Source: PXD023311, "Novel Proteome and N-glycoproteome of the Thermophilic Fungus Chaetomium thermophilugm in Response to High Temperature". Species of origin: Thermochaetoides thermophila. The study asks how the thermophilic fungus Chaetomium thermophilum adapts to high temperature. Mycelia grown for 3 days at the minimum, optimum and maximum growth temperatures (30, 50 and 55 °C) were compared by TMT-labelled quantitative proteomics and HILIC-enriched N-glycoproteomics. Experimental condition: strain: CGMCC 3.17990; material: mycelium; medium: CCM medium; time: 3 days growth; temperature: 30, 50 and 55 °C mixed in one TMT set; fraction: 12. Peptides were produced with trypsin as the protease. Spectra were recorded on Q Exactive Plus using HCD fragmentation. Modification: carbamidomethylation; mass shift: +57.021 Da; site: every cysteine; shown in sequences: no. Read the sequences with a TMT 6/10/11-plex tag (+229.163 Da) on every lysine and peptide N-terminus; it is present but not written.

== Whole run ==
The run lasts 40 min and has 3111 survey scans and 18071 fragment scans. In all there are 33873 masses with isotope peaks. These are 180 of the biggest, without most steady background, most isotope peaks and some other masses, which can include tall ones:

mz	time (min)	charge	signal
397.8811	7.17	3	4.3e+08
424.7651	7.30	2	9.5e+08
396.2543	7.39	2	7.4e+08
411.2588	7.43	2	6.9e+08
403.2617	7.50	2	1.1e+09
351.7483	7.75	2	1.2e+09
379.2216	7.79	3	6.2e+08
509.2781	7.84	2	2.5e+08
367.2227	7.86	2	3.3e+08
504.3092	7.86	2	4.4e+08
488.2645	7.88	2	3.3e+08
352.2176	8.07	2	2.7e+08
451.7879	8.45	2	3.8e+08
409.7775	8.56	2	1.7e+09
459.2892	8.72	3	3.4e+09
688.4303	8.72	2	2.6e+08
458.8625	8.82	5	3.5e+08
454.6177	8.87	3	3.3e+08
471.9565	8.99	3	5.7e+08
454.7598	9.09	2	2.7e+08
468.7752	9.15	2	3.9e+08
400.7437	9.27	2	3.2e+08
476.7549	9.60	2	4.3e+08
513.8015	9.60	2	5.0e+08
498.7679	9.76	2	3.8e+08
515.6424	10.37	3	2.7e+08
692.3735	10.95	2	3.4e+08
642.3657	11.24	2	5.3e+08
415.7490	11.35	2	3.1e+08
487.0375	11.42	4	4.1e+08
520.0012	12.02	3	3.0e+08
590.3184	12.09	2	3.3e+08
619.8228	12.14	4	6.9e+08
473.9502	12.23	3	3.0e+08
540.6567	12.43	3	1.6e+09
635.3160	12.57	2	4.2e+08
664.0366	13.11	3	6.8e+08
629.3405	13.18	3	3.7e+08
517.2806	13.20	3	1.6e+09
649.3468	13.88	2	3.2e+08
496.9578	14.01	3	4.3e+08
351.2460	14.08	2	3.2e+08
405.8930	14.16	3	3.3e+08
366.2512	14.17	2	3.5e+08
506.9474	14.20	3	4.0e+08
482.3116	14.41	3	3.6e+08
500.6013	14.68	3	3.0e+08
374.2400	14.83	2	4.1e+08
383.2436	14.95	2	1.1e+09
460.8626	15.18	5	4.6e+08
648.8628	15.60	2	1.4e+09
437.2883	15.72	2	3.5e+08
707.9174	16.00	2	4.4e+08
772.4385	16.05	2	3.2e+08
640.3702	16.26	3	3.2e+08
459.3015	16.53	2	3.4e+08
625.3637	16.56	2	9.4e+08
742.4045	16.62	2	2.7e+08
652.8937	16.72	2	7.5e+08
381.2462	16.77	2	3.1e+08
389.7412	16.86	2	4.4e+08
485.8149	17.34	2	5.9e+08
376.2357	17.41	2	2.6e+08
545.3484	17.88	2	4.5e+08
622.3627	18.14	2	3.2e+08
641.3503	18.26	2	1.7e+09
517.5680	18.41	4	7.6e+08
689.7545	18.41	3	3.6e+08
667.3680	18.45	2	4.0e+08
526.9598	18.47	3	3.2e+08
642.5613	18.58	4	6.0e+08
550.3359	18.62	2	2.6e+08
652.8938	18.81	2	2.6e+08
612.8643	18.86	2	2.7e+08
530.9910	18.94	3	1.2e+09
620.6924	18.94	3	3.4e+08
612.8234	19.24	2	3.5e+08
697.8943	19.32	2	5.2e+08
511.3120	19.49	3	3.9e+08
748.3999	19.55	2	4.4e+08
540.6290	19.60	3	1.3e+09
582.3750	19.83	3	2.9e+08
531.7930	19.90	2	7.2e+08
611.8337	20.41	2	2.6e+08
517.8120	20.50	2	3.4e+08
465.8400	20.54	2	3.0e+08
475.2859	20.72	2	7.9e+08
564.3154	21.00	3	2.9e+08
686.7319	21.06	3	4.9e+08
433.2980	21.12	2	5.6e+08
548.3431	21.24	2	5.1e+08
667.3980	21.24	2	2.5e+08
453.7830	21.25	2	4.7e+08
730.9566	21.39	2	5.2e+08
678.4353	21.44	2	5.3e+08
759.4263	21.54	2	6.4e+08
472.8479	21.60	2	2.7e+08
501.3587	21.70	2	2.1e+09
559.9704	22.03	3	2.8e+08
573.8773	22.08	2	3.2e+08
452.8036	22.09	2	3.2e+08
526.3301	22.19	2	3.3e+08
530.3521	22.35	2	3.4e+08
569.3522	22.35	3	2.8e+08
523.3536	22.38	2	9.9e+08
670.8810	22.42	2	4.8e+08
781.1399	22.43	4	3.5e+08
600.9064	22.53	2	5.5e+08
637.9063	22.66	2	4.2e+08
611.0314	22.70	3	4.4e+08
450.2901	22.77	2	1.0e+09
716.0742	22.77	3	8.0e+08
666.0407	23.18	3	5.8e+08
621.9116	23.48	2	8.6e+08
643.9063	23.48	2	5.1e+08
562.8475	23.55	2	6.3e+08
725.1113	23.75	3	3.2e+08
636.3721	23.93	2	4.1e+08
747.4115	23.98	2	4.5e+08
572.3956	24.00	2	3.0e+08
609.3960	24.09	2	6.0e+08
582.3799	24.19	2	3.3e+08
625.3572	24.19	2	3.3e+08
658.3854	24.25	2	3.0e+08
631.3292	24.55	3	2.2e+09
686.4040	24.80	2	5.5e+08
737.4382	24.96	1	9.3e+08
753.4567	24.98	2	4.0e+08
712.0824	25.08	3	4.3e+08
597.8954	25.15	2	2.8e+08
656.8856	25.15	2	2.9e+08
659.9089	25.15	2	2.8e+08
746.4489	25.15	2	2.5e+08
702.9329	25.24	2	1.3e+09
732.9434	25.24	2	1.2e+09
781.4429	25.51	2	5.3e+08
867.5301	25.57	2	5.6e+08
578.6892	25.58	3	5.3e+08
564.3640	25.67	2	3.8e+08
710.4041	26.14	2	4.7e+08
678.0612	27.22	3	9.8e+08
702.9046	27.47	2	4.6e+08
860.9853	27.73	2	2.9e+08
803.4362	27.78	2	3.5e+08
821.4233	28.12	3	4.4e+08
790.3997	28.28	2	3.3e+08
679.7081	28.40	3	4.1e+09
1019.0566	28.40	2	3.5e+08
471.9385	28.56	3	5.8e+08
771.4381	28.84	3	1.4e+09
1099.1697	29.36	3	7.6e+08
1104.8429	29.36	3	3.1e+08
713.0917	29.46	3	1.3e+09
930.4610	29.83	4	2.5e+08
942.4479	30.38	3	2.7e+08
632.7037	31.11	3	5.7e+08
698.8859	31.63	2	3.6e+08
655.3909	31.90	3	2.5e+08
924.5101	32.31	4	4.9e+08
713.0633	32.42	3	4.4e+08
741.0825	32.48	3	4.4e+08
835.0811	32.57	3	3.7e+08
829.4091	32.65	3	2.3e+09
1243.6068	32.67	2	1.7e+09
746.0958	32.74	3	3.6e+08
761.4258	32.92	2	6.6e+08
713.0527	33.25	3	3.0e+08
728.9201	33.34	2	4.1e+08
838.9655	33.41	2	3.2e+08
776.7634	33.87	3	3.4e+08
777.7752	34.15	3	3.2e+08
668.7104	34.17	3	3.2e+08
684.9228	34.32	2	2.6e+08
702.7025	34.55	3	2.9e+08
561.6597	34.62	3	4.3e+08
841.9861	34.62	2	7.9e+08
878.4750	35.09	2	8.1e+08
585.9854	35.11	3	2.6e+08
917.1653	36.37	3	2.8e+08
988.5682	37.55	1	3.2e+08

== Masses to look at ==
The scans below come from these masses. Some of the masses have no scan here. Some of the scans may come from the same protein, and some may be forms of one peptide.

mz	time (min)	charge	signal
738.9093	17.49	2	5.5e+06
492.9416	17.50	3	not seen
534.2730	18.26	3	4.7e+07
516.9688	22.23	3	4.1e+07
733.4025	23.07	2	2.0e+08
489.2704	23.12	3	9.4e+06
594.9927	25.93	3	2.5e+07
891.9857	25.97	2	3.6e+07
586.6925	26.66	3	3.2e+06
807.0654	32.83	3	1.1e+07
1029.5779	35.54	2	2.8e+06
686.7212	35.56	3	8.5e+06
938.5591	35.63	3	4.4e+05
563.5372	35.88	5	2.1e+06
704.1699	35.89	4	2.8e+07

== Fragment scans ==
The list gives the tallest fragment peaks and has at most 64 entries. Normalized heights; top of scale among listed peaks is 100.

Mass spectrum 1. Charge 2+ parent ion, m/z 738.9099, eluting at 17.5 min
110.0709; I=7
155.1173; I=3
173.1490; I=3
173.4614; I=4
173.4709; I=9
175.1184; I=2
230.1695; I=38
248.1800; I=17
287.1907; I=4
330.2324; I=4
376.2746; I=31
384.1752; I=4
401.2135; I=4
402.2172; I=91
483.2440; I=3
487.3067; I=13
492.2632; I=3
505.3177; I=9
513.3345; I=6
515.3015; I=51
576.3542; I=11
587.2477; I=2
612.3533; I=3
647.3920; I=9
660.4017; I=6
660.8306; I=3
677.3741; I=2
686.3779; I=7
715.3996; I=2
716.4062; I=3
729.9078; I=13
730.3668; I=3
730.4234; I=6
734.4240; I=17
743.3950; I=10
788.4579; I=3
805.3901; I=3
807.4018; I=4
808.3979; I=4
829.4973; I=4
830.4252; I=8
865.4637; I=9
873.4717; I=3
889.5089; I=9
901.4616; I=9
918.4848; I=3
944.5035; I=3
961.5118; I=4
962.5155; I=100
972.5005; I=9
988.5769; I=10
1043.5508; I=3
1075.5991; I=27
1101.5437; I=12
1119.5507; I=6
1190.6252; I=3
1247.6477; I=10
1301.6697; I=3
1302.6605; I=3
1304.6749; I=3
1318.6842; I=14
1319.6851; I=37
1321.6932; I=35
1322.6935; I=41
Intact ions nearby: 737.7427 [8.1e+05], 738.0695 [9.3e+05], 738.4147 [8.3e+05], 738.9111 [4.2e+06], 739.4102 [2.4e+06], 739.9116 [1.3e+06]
Peak annotations:
y1 +K	376.2746
y2 +E	505.3177
y3 +A	576.3542
y4 +A	647.3920
y5 +S	734.4240
y6 +M	865.4637
y7 +P	962.5155
y8 +I	1075.5991
y9 +D	1190.6252
b1 +G	287.1907
b2 +D	402.2172
b3 +I	515.3015
b4 +P	612.3533
b5 +M	743.3950
b6 +S	830.4252
b7 +A	901.4616
b8 +A	972.5005
b9 +E	1101.5437
y5-18	716.4062
y7-18	944.5035
a3	487.3067
a5	715.3996
a7	873.4717
precursor-18(2+)	729.9078
internal PMSAAE	587.2477
tag ion	230.1695
Best candidate: GDIPMSAAEK
Match confidence: 99%
Source protein: AP-1 complex subunit mu-1-like protein (CTHT_0050630, G0SD31, Chaetomium thermophilum)

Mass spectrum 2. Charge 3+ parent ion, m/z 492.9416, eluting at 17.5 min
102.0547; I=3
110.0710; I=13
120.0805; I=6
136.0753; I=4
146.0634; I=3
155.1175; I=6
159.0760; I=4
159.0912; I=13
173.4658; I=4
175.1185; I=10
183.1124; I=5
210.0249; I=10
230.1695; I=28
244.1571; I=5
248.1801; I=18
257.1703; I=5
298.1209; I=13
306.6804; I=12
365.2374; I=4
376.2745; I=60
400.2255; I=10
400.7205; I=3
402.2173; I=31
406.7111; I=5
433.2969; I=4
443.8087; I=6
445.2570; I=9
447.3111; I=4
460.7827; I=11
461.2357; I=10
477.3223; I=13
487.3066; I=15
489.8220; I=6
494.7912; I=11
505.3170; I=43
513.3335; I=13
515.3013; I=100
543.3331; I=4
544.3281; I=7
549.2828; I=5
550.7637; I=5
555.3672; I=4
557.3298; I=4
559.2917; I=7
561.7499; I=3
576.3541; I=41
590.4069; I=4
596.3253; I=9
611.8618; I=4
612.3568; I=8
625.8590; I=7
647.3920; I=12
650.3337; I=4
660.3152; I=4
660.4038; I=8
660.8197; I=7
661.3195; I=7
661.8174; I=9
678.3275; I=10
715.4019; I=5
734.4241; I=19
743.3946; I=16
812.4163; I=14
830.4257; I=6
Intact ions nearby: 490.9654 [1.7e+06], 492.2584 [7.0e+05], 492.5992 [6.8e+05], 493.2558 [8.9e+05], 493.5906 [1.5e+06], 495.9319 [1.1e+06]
Same neutral mass as scan 1, in a different charge state and at about the same time. The peaks in common include that scan's b4, b5, b6, y1, y2, y3, y4 and y5.
Peak annotations:
y1 +K	376.2745
y2 +E	505.3170
y3 +A	576.3541
y4 +A	647.3920
y5 +S	734.4241
b2 +GD	402.2173
b3 +I	515.3013
b4 +P	612.3568
b5 +M	743.3946
b6 +S	830.4257
y2-18(2+)	244.1571
b6-18	812.4163
a3	487.3066
a5	715.4019
internal SA	159.0760
imm. E	102.0547
tag ion	230.1695
Best candidate: GDIPMSAAEK
Match confidence: 99%
Source protein: AP-1 complex subunit mu-1-like protein (CTHT_0050630, G0SD31, Chaetomium thermophilum)

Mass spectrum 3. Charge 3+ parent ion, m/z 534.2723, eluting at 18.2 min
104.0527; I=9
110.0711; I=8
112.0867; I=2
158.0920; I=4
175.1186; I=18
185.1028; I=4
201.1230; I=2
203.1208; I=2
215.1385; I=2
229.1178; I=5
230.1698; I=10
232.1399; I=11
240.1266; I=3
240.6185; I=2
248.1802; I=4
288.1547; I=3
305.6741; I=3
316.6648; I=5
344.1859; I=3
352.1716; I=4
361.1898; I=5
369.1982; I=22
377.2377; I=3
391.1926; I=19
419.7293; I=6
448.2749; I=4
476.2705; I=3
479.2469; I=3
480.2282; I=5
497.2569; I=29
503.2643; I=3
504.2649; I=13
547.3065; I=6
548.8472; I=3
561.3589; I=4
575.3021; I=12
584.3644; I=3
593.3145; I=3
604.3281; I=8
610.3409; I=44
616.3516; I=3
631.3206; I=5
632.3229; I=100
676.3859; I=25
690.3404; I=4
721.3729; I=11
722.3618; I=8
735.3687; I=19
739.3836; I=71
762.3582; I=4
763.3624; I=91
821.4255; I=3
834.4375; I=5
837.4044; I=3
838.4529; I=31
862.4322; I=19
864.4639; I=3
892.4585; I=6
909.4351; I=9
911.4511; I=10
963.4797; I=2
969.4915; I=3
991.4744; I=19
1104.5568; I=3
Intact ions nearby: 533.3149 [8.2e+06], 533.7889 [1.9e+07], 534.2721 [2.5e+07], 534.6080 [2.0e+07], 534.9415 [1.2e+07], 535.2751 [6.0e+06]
Peak annotations:
y1 +R	175.1186
y2 +G	232.1399
y3 +H	369.1982
y3(2+)	185.1028
y4 +Q	497.2569
y5 +L	610.3409
y5(2+)	305.6741
y6 +E	739.3836
y7 +V	838.4529
y7(2+)	419.7293
y8 +M	969.4915
b2 +Q(-nh3)Y	504.2649
b3 +A	575.3021
b4 +G	632.3229
b5 +M	763.3624
b6 +V	862.4322
b7 +E	991.4744
b8 +L	1104.5568
y1-17	158.0920
y3-17	352.1716
y4-18	479.2469
y4-17	480.2282
y4-17(2+)	240.6185
y5-17	593.3145
y6-18	721.3729
y6-17	722.3618
y6-18(2+)	361.1898
y7-17	821.4255
a2	476.2705
a3	547.3065
a4	604.3281
a5	735.3687
a6	834.4375
a7	963.4797
internal VE-28	201.1230
internal VE	229.1178
imm. M	104.0527
imm. H	110.0711
imm. R-17	112.0867
tag ion	230.1698
Best candidate: Q(-nh3)YAGMVELQHGR
Match confidence: 75%
Alternatives: something unlisted, probability 25%
Source protein: NmrA-like domain-containing protein (CTHT_0072310, G0SFV9, Chaetomium thermophilum), if the peptide is right

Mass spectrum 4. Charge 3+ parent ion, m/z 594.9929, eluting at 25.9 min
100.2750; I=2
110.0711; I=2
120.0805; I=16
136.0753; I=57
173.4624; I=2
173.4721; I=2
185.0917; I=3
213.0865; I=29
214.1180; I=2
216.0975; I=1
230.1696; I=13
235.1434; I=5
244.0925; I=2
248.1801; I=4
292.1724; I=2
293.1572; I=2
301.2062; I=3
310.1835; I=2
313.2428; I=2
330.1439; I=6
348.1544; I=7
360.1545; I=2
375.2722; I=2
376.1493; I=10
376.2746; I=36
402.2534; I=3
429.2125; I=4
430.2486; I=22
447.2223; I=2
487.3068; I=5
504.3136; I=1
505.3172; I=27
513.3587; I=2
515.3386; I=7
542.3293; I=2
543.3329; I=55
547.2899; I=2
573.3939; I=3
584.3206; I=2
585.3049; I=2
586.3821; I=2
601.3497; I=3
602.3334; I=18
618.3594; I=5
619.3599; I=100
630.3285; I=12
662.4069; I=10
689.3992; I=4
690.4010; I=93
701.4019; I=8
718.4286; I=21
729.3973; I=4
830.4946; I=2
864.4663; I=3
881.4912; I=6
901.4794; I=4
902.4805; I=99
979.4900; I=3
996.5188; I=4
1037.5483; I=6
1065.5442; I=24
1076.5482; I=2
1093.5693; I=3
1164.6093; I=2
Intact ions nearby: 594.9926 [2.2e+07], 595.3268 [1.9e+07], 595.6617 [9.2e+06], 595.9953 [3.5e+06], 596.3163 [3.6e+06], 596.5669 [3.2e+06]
Peak annotations:
y1 +K	376.2746
y2 +E	505.3172
y3 +N	619.3599
y3(2+)	310.1835
y4 +V	718.4286
y5 +Y	881.4912
y6 +D	996.5188
y7 +P	1093.5693
y7(2+)	547.2899
b1 +A	301.2062
b2 +E	430.2486
b3 +I	543.3329
b4 +F	690.4010
b6 +PD	902.4805
b7 +Y	1065.5442
b8 +V	1164.6093
y2-18	487.3068
y3-18	601.3497
y3-17	602.3334
y4-17	701.4019
y5-17	864.4663
y6-17	979.4900
y7-17	1076.5482
a2	402.2534
a3	515.3386
a4	662.4069
a7	1037.5483
internal PD-28	185.0917
internal PD	213.0865
internal VN	214.1180
internal NE-28	216.0975
internal NE	244.0925
internal FPD	360.1545
internal PDY	376.1493
imm. F	120.0805
imm. Y	136.0753
tag ion	230.1696
Best candidate: AEIFPDYVNEK
Match confidence: 99%
Source protein: NmrA-like domain-containing protein (CTHT_0072310, G0SFV9, Chaetomium thermophilum)

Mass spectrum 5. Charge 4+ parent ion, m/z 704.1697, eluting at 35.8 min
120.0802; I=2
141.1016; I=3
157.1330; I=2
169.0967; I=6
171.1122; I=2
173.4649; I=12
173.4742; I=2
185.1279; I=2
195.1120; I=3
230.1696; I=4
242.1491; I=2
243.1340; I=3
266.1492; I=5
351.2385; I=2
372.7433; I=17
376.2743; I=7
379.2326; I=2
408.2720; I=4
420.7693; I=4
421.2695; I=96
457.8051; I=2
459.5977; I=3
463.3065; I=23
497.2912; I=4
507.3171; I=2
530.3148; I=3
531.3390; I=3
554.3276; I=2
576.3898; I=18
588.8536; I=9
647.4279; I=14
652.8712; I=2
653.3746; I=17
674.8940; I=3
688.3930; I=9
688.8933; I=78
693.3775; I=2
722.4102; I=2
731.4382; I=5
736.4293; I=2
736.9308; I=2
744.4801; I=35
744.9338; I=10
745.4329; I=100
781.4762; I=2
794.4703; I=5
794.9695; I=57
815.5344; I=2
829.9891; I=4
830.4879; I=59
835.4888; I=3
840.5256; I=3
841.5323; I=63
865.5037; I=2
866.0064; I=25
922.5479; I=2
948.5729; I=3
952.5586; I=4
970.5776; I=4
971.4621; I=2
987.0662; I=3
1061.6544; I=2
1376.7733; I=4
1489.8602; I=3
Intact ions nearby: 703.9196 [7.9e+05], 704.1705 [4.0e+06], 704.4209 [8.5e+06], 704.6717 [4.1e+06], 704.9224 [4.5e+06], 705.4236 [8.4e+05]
Peak annotations:
y1 +K	376.2743
y2 +S	463.3065
y3 +L	576.3898
y4 +A	647.4279
y5 +P	744.4801
y5(2+)	372.7433
y6 +P	841.5323
y6(2+)	421.2695
y7 +E	970.5776
b3 +LKD	815.5344
b3(2+)	408.2720
b4(2+) +V	457.8051
b5(2+) +F	531.3390
b6(2+) +D	588.8536
b7(2+) +E	653.3746
b8 +A	1376.7733
b8(2+)	688.8933
b9 +I	1489.8602
b9(2+)	745.4329
b10(2+) +V	794.9695
b11(2+) +A	830.4879
b12(2+) +A	866.0064
b13(2+) +L	922.5479
b14(2+) +E	987.0662
y7-18	952.5586
b9-18(2+)	736.4293
internal PA-28	141.1016
internal AI-28	157.1330
internal PA	169.0967
internal VA	171.1122
internal AI	185.1279
internal PP	195.1120
internal VAA	242.1491
internal LE	243.1340
internal PPA	266.1492
internal PPAL	379.2326
imm. F	120.0802
tag ion	230.1696
b9-18(2+) 13C	736.9308
Best candidate: LKDVFDEAIVAALEPPALSK
Match confidence: 99%
Source protein: Cell division control protein 42-like protein (CTHT_0069960, G0SHG7, Chaetomium thermophilum)

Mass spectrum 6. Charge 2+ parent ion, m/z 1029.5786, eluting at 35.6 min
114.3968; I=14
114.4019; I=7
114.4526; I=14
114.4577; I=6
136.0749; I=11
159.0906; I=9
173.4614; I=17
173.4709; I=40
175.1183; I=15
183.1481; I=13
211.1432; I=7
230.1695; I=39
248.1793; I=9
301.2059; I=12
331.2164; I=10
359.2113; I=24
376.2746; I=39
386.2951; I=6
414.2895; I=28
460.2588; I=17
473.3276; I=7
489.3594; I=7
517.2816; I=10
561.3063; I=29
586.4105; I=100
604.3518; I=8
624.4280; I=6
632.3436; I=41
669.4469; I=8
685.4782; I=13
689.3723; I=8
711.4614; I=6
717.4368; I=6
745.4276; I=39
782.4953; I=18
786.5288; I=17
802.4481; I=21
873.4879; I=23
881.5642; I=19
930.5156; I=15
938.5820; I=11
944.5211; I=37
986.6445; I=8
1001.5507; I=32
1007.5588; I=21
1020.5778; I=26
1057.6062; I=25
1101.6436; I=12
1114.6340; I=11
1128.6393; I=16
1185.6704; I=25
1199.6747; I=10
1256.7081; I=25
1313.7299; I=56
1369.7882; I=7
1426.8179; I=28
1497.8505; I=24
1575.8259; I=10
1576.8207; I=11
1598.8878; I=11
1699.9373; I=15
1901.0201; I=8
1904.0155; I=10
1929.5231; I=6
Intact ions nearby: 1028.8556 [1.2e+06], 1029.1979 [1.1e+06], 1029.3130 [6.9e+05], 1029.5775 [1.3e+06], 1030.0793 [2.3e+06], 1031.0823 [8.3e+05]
Peak annotations:
y1 +R	175.1183
y4 +GVW	517.2816
y6 +AT	689.3723
y9 +AGL	930.5156
y10 +A	1001.5507
y11 +I	1114.6340
y12 +A	1185.6704
y14 +GA	1313.7299
y15 +L	1426.8179
y16 +A	1497.8505
y18 +TT	1699.9373
b1 +E	359.2113
b2 +T	460.2588
b3 +T	561.3063
b4 +A	632.3436
b5 +L	745.4276
b6 +G	802.4481
b7 +A	873.4879
b8 +A	944.5211
b9 +I	1057.6062
b10 +A	1128.6393
b11 +A	1199.6747
b12 +G	1256.7081
b13 +L	1369.7882
b16 +ATG	1598.8878
a1	331.2164
a4	604.3518
a5	717.4368
precursor-18(2+)	1020.5778
imm. W	159.0906
tag ion	230.1695
Best candidate: ETTALGAAIAAGLATGVWR
Match confidence: 99%
Source protein: glycerol kinase (CTHT_0042250, G0SAG9, Chaetomium thermophilum)

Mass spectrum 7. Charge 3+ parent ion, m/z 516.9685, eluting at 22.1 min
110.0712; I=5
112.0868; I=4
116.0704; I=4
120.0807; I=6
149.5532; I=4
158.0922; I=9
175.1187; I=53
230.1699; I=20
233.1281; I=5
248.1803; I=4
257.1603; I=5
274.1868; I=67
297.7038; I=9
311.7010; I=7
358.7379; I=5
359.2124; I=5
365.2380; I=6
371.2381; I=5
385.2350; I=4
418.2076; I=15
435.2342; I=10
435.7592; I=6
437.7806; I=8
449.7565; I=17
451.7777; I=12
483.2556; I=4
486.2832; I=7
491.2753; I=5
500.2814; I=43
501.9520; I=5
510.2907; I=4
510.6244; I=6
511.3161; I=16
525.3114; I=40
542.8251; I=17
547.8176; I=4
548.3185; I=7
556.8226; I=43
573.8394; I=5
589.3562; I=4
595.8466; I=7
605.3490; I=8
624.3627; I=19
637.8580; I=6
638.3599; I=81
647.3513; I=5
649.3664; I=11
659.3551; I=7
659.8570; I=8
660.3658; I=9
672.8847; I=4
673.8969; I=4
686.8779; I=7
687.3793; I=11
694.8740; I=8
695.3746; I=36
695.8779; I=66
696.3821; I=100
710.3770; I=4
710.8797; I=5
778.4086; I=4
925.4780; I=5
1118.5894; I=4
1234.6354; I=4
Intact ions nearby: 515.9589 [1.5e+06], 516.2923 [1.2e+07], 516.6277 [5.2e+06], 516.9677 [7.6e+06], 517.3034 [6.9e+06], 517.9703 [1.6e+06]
Peak annotations:
y1 +R	175.1187
y2 +V	274.1868
y4 +PE	500.2814
y5 +F	647.3513
y7(2+) +KW	595.8466
b1 +E	359.2124
b2(2+) +K	358.7379
b3(2+) +W	451.7777
b4(2+) +F	525.3114
b5(2+) +P	573.8394
b6(2+) +E	638.3599
y1-17	158.0922
y2-17	257.1603
y4-17	483.2556
imm. R-17	112.0868
imm. F	120.0807
tag ion	230.1699
Best candidate: EKWFPEVR
Match confidence: 99%
Source protein: Cell division control protein 42-like protein (CTHT_0069960, G0SHG7, Chaetomium thermophilum)

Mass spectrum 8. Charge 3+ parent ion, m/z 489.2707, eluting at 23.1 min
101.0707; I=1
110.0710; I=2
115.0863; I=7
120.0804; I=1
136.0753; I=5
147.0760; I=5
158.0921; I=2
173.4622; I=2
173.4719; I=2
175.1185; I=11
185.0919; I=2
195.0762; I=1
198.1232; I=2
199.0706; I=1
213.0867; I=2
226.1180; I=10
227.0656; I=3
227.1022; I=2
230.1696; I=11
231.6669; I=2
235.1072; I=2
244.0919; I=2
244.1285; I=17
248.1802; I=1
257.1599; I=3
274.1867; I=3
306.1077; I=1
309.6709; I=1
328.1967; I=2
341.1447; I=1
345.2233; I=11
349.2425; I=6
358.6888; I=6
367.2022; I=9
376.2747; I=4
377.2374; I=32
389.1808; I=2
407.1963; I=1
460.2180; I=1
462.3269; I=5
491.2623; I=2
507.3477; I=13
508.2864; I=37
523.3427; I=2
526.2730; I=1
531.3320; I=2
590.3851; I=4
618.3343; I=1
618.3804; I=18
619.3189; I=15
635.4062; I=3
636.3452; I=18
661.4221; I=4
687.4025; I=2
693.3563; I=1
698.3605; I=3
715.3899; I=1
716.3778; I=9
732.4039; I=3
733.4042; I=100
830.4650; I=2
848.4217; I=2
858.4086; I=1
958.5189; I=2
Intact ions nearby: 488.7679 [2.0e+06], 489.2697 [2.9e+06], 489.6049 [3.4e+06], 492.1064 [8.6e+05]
Peak annotations:
y1 +R	175.1185
y2 +V	274.1867
y3 +A	345.2233
y4 +Y	508.2864
y5 +Q	636.3452
y6(2+) +P	367.2022
y7 +D	848.4217
b1 +F	377.2374
b3 +LQ	618.3804
b4 +D	733.4042
b5 +P	830.4650
b6 +Q	958.5189
y1-17	158.0921
y2-17	257.1599
y3-17	328.1967
y4-17	491.2623
y5-17	619.3189
y6-17(2+)	358.6888
b4-18	715.3899
b4-17	716.3778
a1	349.2425
a2	462.3269
a3	590.3851
internal DP-28	185.0919
internal PQ-28	198.1232
internal DP	213.0867
internal PQ	226.1180
internal YA	235.1072
internal QD	244.0919
internal QDP	341.1447
internal PQY	389.1808
internal PQYA	460.2180
imm. Q	101.0707
imm. F	120.0804
imm. Y	136.0753
tag ion	230.1696
Best candidate: FLQDPQYAVR
Match confidence: 99%
Source protein: NmrA-like domain-containing protein (CTHT_0072310, G0SFV9, Chaetomium thermophilum)

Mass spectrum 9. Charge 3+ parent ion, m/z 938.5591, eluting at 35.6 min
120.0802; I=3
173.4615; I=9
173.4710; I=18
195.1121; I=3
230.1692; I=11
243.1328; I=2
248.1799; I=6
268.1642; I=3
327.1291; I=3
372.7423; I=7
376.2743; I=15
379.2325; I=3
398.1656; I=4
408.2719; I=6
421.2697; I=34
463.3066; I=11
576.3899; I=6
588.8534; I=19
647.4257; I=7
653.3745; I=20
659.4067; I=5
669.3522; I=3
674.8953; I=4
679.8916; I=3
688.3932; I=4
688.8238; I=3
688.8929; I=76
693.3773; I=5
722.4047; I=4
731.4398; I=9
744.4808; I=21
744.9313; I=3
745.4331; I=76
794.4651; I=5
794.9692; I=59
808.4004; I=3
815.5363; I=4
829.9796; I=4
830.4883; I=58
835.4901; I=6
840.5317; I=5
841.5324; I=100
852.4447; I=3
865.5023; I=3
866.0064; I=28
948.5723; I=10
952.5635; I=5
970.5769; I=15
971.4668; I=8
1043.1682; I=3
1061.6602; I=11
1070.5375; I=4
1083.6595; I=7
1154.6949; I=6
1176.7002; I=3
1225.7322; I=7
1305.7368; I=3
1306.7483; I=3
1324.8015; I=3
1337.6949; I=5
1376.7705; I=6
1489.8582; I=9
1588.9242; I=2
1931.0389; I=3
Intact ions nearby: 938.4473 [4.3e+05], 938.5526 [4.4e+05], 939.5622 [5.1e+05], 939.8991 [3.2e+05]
Same neutral mass as scan 5, in a different charge state and at about the same time. The peaks in common include that scan's y2, y3, y4, y5, y5(2+), y6, y6(2+) and y7.
Peak annotations:
y1 +K	376.2743
y2 +S	463.3066
y3 +L	576.3899
y4 +A	647.4257
y5 +P	744.4808
y5(2+)	372.7423
y6 +P	841.5324
y6(2+)	421.2697
y7 +E	970.5769
y8 +L	1083.6595
y9 +A	1154.6949
y10 +A	1225.7322
y11 +V	1324.8015
b3 +LKD	815.5363
b3(2+)	408.2719
b6 +VFD	1176.7002
b6(2+)	588.8534
b7 +E	1305.7368
b7(2+)	653.3745
b8 +A	1376.7705
b8(2+)	688.8929
b9 +I	1489.8582
b9(2+)	745.4331
b10 +V	1588.9242
b10(2+)	794.9692
b11(2+) +A	830.4883
b12(2+) +A	866.0064
y7-18	952.5635
b8-18(2+)	679.8916
internal PP	195.1121
internal LE	243.1328
internal PPAL	379.2325
imm. F	120.0802
tag ion	230.1692
b7 13C	1306.7483
Best candidate: LKDVFDEAIVAALEPPALSK
Match confidence: 99%
Source protein: Cell division control protein 42-like protein (CTHT_0069960, G0SHG7, Chaetomium thermophilum)

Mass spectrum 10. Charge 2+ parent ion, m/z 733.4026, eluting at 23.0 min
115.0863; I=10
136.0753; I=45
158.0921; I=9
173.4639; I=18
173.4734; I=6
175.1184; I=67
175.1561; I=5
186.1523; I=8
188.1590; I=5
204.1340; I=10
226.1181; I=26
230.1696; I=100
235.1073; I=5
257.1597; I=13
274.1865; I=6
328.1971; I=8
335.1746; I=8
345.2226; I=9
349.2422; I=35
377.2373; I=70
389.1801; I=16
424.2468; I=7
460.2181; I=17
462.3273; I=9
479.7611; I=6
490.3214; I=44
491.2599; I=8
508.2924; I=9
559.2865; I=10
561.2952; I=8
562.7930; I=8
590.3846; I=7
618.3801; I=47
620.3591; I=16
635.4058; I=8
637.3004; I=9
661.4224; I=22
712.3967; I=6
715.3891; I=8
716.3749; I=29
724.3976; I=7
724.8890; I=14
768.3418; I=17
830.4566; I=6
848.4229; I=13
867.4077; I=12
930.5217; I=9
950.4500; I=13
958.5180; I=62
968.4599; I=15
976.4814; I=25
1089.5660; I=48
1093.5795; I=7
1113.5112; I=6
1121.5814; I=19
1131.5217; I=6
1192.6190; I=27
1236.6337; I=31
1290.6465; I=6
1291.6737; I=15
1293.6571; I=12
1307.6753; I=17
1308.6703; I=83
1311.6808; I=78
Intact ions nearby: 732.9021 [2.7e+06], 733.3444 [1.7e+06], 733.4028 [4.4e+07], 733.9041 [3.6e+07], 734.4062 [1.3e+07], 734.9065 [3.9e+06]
The same neutral mass as scan 8, in a different charge state and at about the same time. The peaks in common include that scan's b1, b3, b5, b6, y1, y2, y3 and y7.
Peak annotations:
y1 +R	175.1184
y2 +V	274.1865
y3 +A	345.2226
y7	848.4229
y8 +Q	976.4814
y9 +L	1089.5660
b1 +F	377.2373
b2 +L	490.3214
b3 +Q	618.3801
b5 +DP	830.4566
b6 +Q	958.5180
b7 +Y	1121.5814
b8 +A	1192.6190
b9 +V	1291.6737
y1-17	158.0921
y2-17	257.1597
y3-17	328.1971
y4-17	491.2599
b4-18	715.3891
b4-17	716.3749
a1	349.2422
a2	462.3273
a3	590.3846
a6	930.5217
a7	1093.5795
precursor-18(2+)	724.3976
precursor-17(2+)	724.8890
internal PQ	226.1181
internal YA	235.1073
internal PQY	389.1801
internal PQYA	460.2181
internal PQYAV	559.2865
imm. Y	136.0753
tag ion	230.1696
Best candidate: FLQDPQYAVR
Match confidence: 99%
Source protein: NmrA-like domain-containing protein (CTHT_0072310, G0SFV9, Chaetomium thermophilum)

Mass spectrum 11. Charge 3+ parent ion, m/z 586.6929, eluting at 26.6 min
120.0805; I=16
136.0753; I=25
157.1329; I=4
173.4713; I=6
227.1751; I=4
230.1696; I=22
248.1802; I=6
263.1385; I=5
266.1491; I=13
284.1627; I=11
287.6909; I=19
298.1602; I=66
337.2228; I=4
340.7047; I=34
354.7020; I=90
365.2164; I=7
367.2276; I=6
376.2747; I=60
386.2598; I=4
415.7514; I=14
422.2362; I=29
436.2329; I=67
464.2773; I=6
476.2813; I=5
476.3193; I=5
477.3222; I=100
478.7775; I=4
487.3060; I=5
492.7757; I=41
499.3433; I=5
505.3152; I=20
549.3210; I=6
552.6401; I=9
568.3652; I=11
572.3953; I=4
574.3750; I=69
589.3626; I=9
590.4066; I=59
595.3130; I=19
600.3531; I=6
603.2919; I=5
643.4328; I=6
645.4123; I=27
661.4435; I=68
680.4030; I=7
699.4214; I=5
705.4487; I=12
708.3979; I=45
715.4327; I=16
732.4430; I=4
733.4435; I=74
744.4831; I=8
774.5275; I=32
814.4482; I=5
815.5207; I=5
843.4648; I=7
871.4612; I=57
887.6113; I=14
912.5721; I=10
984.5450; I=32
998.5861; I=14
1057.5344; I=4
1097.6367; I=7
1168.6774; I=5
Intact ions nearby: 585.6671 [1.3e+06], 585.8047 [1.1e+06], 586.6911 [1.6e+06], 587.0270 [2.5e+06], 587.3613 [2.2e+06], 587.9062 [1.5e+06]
Peak annotations:
y1 +K	376.2747
y2 +T	477.3222
y3 +L	590.4066
y4 +A	661.4435
y5 +L	774.5275
y6 +L	887.6113
b1 +H	367.2276
b3 +NN	595.3130
b3(2+)	298.1602
b4 +L	708.3979
b4(2+)	354.7020
b5 +Y	871.4612
b5(2+)	436.2329
b6 +L	984.5450
b6(2+)	492.7757
b7 +L	1097.6367
b7(2+)	549.3210
y3-18	572.3953
y4-18	643.4328
a4	680.4030
a5	843.4648
internal LL	227.1751
imm. Y	136.0753
tag ion	230.1696
Best candidate: HNNLYLLALTK
Match confidence: 99%
Source protein: AP-1 complex subunit mu-1-like protein (CTHT_0050630, G0SD31, Chaetomium thermophilum)

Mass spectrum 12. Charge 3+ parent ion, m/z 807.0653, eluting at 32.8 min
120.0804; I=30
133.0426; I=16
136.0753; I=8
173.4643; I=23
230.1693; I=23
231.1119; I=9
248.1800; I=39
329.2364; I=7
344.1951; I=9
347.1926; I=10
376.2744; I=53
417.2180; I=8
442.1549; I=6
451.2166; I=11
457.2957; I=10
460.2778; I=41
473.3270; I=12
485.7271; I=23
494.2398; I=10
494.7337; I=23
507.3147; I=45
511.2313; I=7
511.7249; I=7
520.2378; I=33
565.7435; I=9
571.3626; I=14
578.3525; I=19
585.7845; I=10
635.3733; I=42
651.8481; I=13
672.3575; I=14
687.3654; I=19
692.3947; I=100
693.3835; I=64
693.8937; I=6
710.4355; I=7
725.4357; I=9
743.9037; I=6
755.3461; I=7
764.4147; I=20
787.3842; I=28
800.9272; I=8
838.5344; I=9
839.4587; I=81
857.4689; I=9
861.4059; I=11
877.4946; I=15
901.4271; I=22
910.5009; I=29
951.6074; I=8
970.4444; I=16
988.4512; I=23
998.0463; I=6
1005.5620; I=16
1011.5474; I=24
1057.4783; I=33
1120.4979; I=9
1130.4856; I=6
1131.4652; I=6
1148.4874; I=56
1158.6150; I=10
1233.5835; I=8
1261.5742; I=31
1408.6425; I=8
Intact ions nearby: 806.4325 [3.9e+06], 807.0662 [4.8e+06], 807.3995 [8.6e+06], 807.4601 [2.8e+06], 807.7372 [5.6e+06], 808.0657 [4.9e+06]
Peak annotations:
y1 +K	376.2744
y2 +M	507.3147
y3 +A	578.3525
y4 +G	635.3733
y5 +G	692.3947
y6 +F	839.4587
y7 +A	910.5009
y8 +T	1011.5474
y9 +F	1158.6150
b1 +V	329.2364
b2 +M	460.2778
b4 +PD	672.3575
b5 +D	787.3842
b6 +N	901.4271
b7 +S	988.4512
b8 +C	1148.4874
b9 +L	1261.5742
b10 +F	1408.6425
b7-18	970.4444
b8-18	1130.4856
b8-17	1131.4652
a8	1120.4979
a9	1233.5835
internal PDDN	442.1549
imm. F	120.0804
imm. C(cam)	133.0426
tag ion	230.1693
Best candidate: VMPDDNSCLFTAFGGAMK
Match confidence: 99%
Source protein: Ubiquitin thioesterase OTU (CTHT_0048930, G0SB53, Chaetomium thermophilum)

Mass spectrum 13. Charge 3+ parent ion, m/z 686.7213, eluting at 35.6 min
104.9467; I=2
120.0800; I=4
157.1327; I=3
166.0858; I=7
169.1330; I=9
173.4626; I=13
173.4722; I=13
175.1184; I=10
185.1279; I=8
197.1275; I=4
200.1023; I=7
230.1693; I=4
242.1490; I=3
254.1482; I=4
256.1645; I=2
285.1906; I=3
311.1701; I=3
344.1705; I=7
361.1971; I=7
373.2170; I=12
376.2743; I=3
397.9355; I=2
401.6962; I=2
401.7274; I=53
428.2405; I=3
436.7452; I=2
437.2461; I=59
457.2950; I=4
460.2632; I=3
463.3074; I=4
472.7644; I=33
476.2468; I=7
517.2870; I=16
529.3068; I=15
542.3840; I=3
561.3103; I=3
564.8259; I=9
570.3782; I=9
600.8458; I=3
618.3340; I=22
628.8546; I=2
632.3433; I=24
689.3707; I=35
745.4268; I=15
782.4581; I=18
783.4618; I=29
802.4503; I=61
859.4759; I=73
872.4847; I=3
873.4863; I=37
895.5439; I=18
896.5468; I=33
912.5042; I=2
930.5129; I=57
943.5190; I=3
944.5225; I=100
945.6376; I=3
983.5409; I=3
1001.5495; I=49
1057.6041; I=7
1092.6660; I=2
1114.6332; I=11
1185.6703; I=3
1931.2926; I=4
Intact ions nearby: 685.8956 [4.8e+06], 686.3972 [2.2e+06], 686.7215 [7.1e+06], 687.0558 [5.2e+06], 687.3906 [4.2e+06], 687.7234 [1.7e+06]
Same neutral mass as scan 6, in a different charge state and at about the same time. Shared peaks include scan 6's b9, y1, y4, y6, y9, y10, y11 and y12.
Peak annotations:
y1 +R	175.1184
y2 +W	361.1971
y4 +GV	517.2870
y5 +T	618.3340
y6 +A	689.3707
y7(2+) +L	401.7274
y8 +G	859.4759
y9 +A	930.5129
y10 +A	1001.5495
y11 +I	1114.6332
y12 +A	1185.6703
y13(2+) +A	628.8546
b2 +ET	460.2632
b3 +T	561.3103
b4 +A	632.3433
b5 +L	745.4268
b6 +G	802.4503
b7 +A	873.4863
b8 +A	944.5225
b9 +I	1057.6041
y2-17	344.1705
y9-18	912.5042
y10-18	983.5409
internal AL-28	157.1327
internal AL	185.1279
internal GAA	200.1023
internal ALG	242.1490
internal AAI	256.1645
tag ion	230.1693
Best candidate: ETTALGAAIAAGLATGVWR
Match confidence: 99%
Source protein: glycerol kinase (CTHT_0042250, G0SAG9, Chaetomium thermophilum)

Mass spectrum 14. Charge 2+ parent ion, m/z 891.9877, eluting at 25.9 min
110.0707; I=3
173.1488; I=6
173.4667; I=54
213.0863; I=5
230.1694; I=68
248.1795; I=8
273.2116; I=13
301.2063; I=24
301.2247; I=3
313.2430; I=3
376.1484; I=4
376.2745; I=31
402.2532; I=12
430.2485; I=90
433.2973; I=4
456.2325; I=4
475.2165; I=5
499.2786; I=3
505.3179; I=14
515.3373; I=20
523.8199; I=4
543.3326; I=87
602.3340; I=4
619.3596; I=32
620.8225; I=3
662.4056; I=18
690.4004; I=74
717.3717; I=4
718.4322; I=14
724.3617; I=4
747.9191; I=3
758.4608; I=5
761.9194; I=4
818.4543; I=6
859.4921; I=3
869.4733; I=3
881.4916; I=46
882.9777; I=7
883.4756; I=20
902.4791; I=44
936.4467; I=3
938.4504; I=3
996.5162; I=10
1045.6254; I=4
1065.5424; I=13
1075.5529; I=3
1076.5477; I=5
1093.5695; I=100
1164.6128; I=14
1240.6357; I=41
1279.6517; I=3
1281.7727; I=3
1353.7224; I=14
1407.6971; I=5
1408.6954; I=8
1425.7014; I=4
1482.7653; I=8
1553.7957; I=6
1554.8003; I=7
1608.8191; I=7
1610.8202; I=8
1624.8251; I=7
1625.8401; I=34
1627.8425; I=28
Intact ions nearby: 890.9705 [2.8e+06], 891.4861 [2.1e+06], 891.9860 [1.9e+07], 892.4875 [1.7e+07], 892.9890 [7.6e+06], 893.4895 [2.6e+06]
The same neutral mass as scan 4, in a different charge state and at about the same time. Recurring here: that scan's b8, y1, y2, y3, y4, y5, y6 and y7.
Peak annotations:
y1 +K	376.2745
y2 +E	505.3179
y3 +N	619.3596
y4 +V	718.4322
y5 +Y	881.4916
y6 +D	996.5162
y7 +P	1093.5695
y8 +F	1240.6357
y8(2+)	620.8225
y9 +I	1353.7224
y10 +E	1482.7653
b1 +A	301.2063
b2 +E	430.2485
b3 +I	543.3326
b4 +F	690.4004
b6 +PD	902.4791
b7 +Y	1065.5424
b8 +V	1164.6128
b10 +NE	1407.6971
y3-17	602.3340
y7-18	1075.5529
y7-17	1076.5477
a1	273.2116
a2	402.2532
a3	515.3373
a4	662.4056
precursor-18(2+)	882.9777
precursor-17(2+)	883.4756
internal PD	213.0863
internal PDY	376.1484
internal PDYV	475.2165
tag ion	230.1694
b10 13C	1408.6954
Best candidate: AEIFPDYVNEK
Match confidence: 99%
Source protein: NmrA-like domain-containing protein (CTHT_0072310, G0SFV9, Chaetomium thermophilum)

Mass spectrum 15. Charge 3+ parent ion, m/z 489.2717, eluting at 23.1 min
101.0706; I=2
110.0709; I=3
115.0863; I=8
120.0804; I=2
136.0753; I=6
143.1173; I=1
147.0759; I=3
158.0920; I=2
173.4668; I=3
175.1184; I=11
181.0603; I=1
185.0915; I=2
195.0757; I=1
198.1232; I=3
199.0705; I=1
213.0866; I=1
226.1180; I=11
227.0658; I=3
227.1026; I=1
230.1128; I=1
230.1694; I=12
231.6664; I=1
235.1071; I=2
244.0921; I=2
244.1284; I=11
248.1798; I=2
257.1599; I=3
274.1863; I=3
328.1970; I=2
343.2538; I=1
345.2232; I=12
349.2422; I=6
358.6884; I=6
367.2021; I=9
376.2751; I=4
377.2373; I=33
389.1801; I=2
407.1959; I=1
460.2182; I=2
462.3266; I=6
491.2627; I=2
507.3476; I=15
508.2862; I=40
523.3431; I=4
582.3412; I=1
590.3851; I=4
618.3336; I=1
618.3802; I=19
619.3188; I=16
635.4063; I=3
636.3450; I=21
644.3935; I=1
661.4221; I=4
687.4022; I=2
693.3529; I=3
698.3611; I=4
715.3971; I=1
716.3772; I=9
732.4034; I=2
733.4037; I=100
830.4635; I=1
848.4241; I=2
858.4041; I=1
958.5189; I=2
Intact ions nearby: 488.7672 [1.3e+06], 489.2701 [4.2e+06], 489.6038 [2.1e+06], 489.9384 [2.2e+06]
Same neutral mass as scan 10, at another charge and at about the same time. The peaks in common include that scan's b1, b3, b5, b6, y1, y2, y3 and y7.
Peak annotations:
y1 +R	175.1184
y2 +V	274.1863
y3 +A	345.2232
y4 +Y	508.2862
y5 +Q	636.3450
y6(2+) +P	367.2021
y7 +D	848.4241
b1 +F	377.2373
b3 +LQ	618.3802
b4 +D	733.4037
b5 +P	830.4635
b6 +Q	958.5189
y1-17	158.0920
y2-17	257.1599
y3-17	328.1970
y4-17	491.2627
y5-17	619.3188
y6-17(2+)	358.6884
b4-18	715.3971
b4-17	716.3772
a1	349.2422
a2	462.3266
a3	590.3851
internal DP-28	185.0915
internal PQ-28	198.1232
internal DP	213.0866
internal PQ	226.1180
internal YA	235.1071
internal QD	244.0921
internal PQY	389.1801
internal PQYA	460.2182
imm. Q	101.0706
imm. F	120.0804
imm. Y	136.0753
tag ion	230.1694
Best candidate: FLQDPQYAVR
Match confidence: 99%
Source protein: NmrA-like domain-containing protein (CTHT_0072310, G0SFV9, Chaetomium thermophilum)

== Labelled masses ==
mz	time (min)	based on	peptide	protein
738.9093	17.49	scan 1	GDIPMSAAEK	AP-1 complex subunit mu-1-like protein (G0SD31)
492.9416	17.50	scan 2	GDIPMSAAEK	AP-1 complex subunit mu-1-like protein (G0SD31)
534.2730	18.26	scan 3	Q(-nh3)YAGMVELQHGR (uncertain)	NmrA-like domain-containing protein (G0SFV9), if the peptide is right
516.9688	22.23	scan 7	EKWFPEVR	Cell division control protein 42-like protein (G0SHG7)
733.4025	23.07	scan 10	FLQDPQYAVR	NmrA-like domain-containing protein (G0SFV9)
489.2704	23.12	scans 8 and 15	FLQDPQYAVR	NmrA-like domain-containing protein (G0SFV9)
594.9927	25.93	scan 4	AEIFPDYVNEK	NmrA-like domain-containing protein (G0SFV9)
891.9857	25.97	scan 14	AEIFPDYVNEK	NmrA-like domain-containing protein (G0SFV9)
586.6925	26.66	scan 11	HNNLYLLALTK	AP-1 complex subunit mu-1-like protein (G0SD31)
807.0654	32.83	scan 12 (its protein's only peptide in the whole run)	VMPDDNSCLFTAFGGAMK	Ubiquitin thioesterase OTU (G0SB53) (rests on one peptide)
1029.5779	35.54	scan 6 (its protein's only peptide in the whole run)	ETTALGAAIAAGLATGVWR	glycerol kinase (G0SAG9) (rests on one peptide)
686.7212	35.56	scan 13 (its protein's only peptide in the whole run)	ETTALGAAIAAGLATGVWR	glycerol kinase (G0SAG9) (rests on one peptide)
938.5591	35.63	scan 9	LKDVFDEAIVAALEPPALSK	Cell division control protein 42-like protein (G0SHG7)
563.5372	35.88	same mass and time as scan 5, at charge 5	LKDVFDEAIVAALEPPALSK	Cell division control protein 42-like protein (G0SHG7)
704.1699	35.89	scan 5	LKDVFDEAIVAALEPPALSK	Cell division control protein 42-like protein (G0SHG7)

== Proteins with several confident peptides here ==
- Scans 1, 2 and 11: 2 peptides of AP-1 complex subunit mu-1-like protein (CTHT_0050630, G0SD31, Chaetomium thermophilum). These scans cover residues 22-31 and 62-72 of its 434 residues.
- Scans 4, 8, 10, 14 and 15: 2 peptides of NmrA-like domain-containing protein (CTHT_0072310, G0SFV9, Chaetomium thermophilum). These scans cover residues 30-39 and 164-174 of its 356 residues. Scan 3 may belong here too.
- Scans 5, 7 and 9: 2 peptides of Cell division control protein 42-like protein (CTHT_0069960, G0SHG7, Chaetomium thermophilum). These scans cover residues 232-239 and 302-321 of its 330 residues.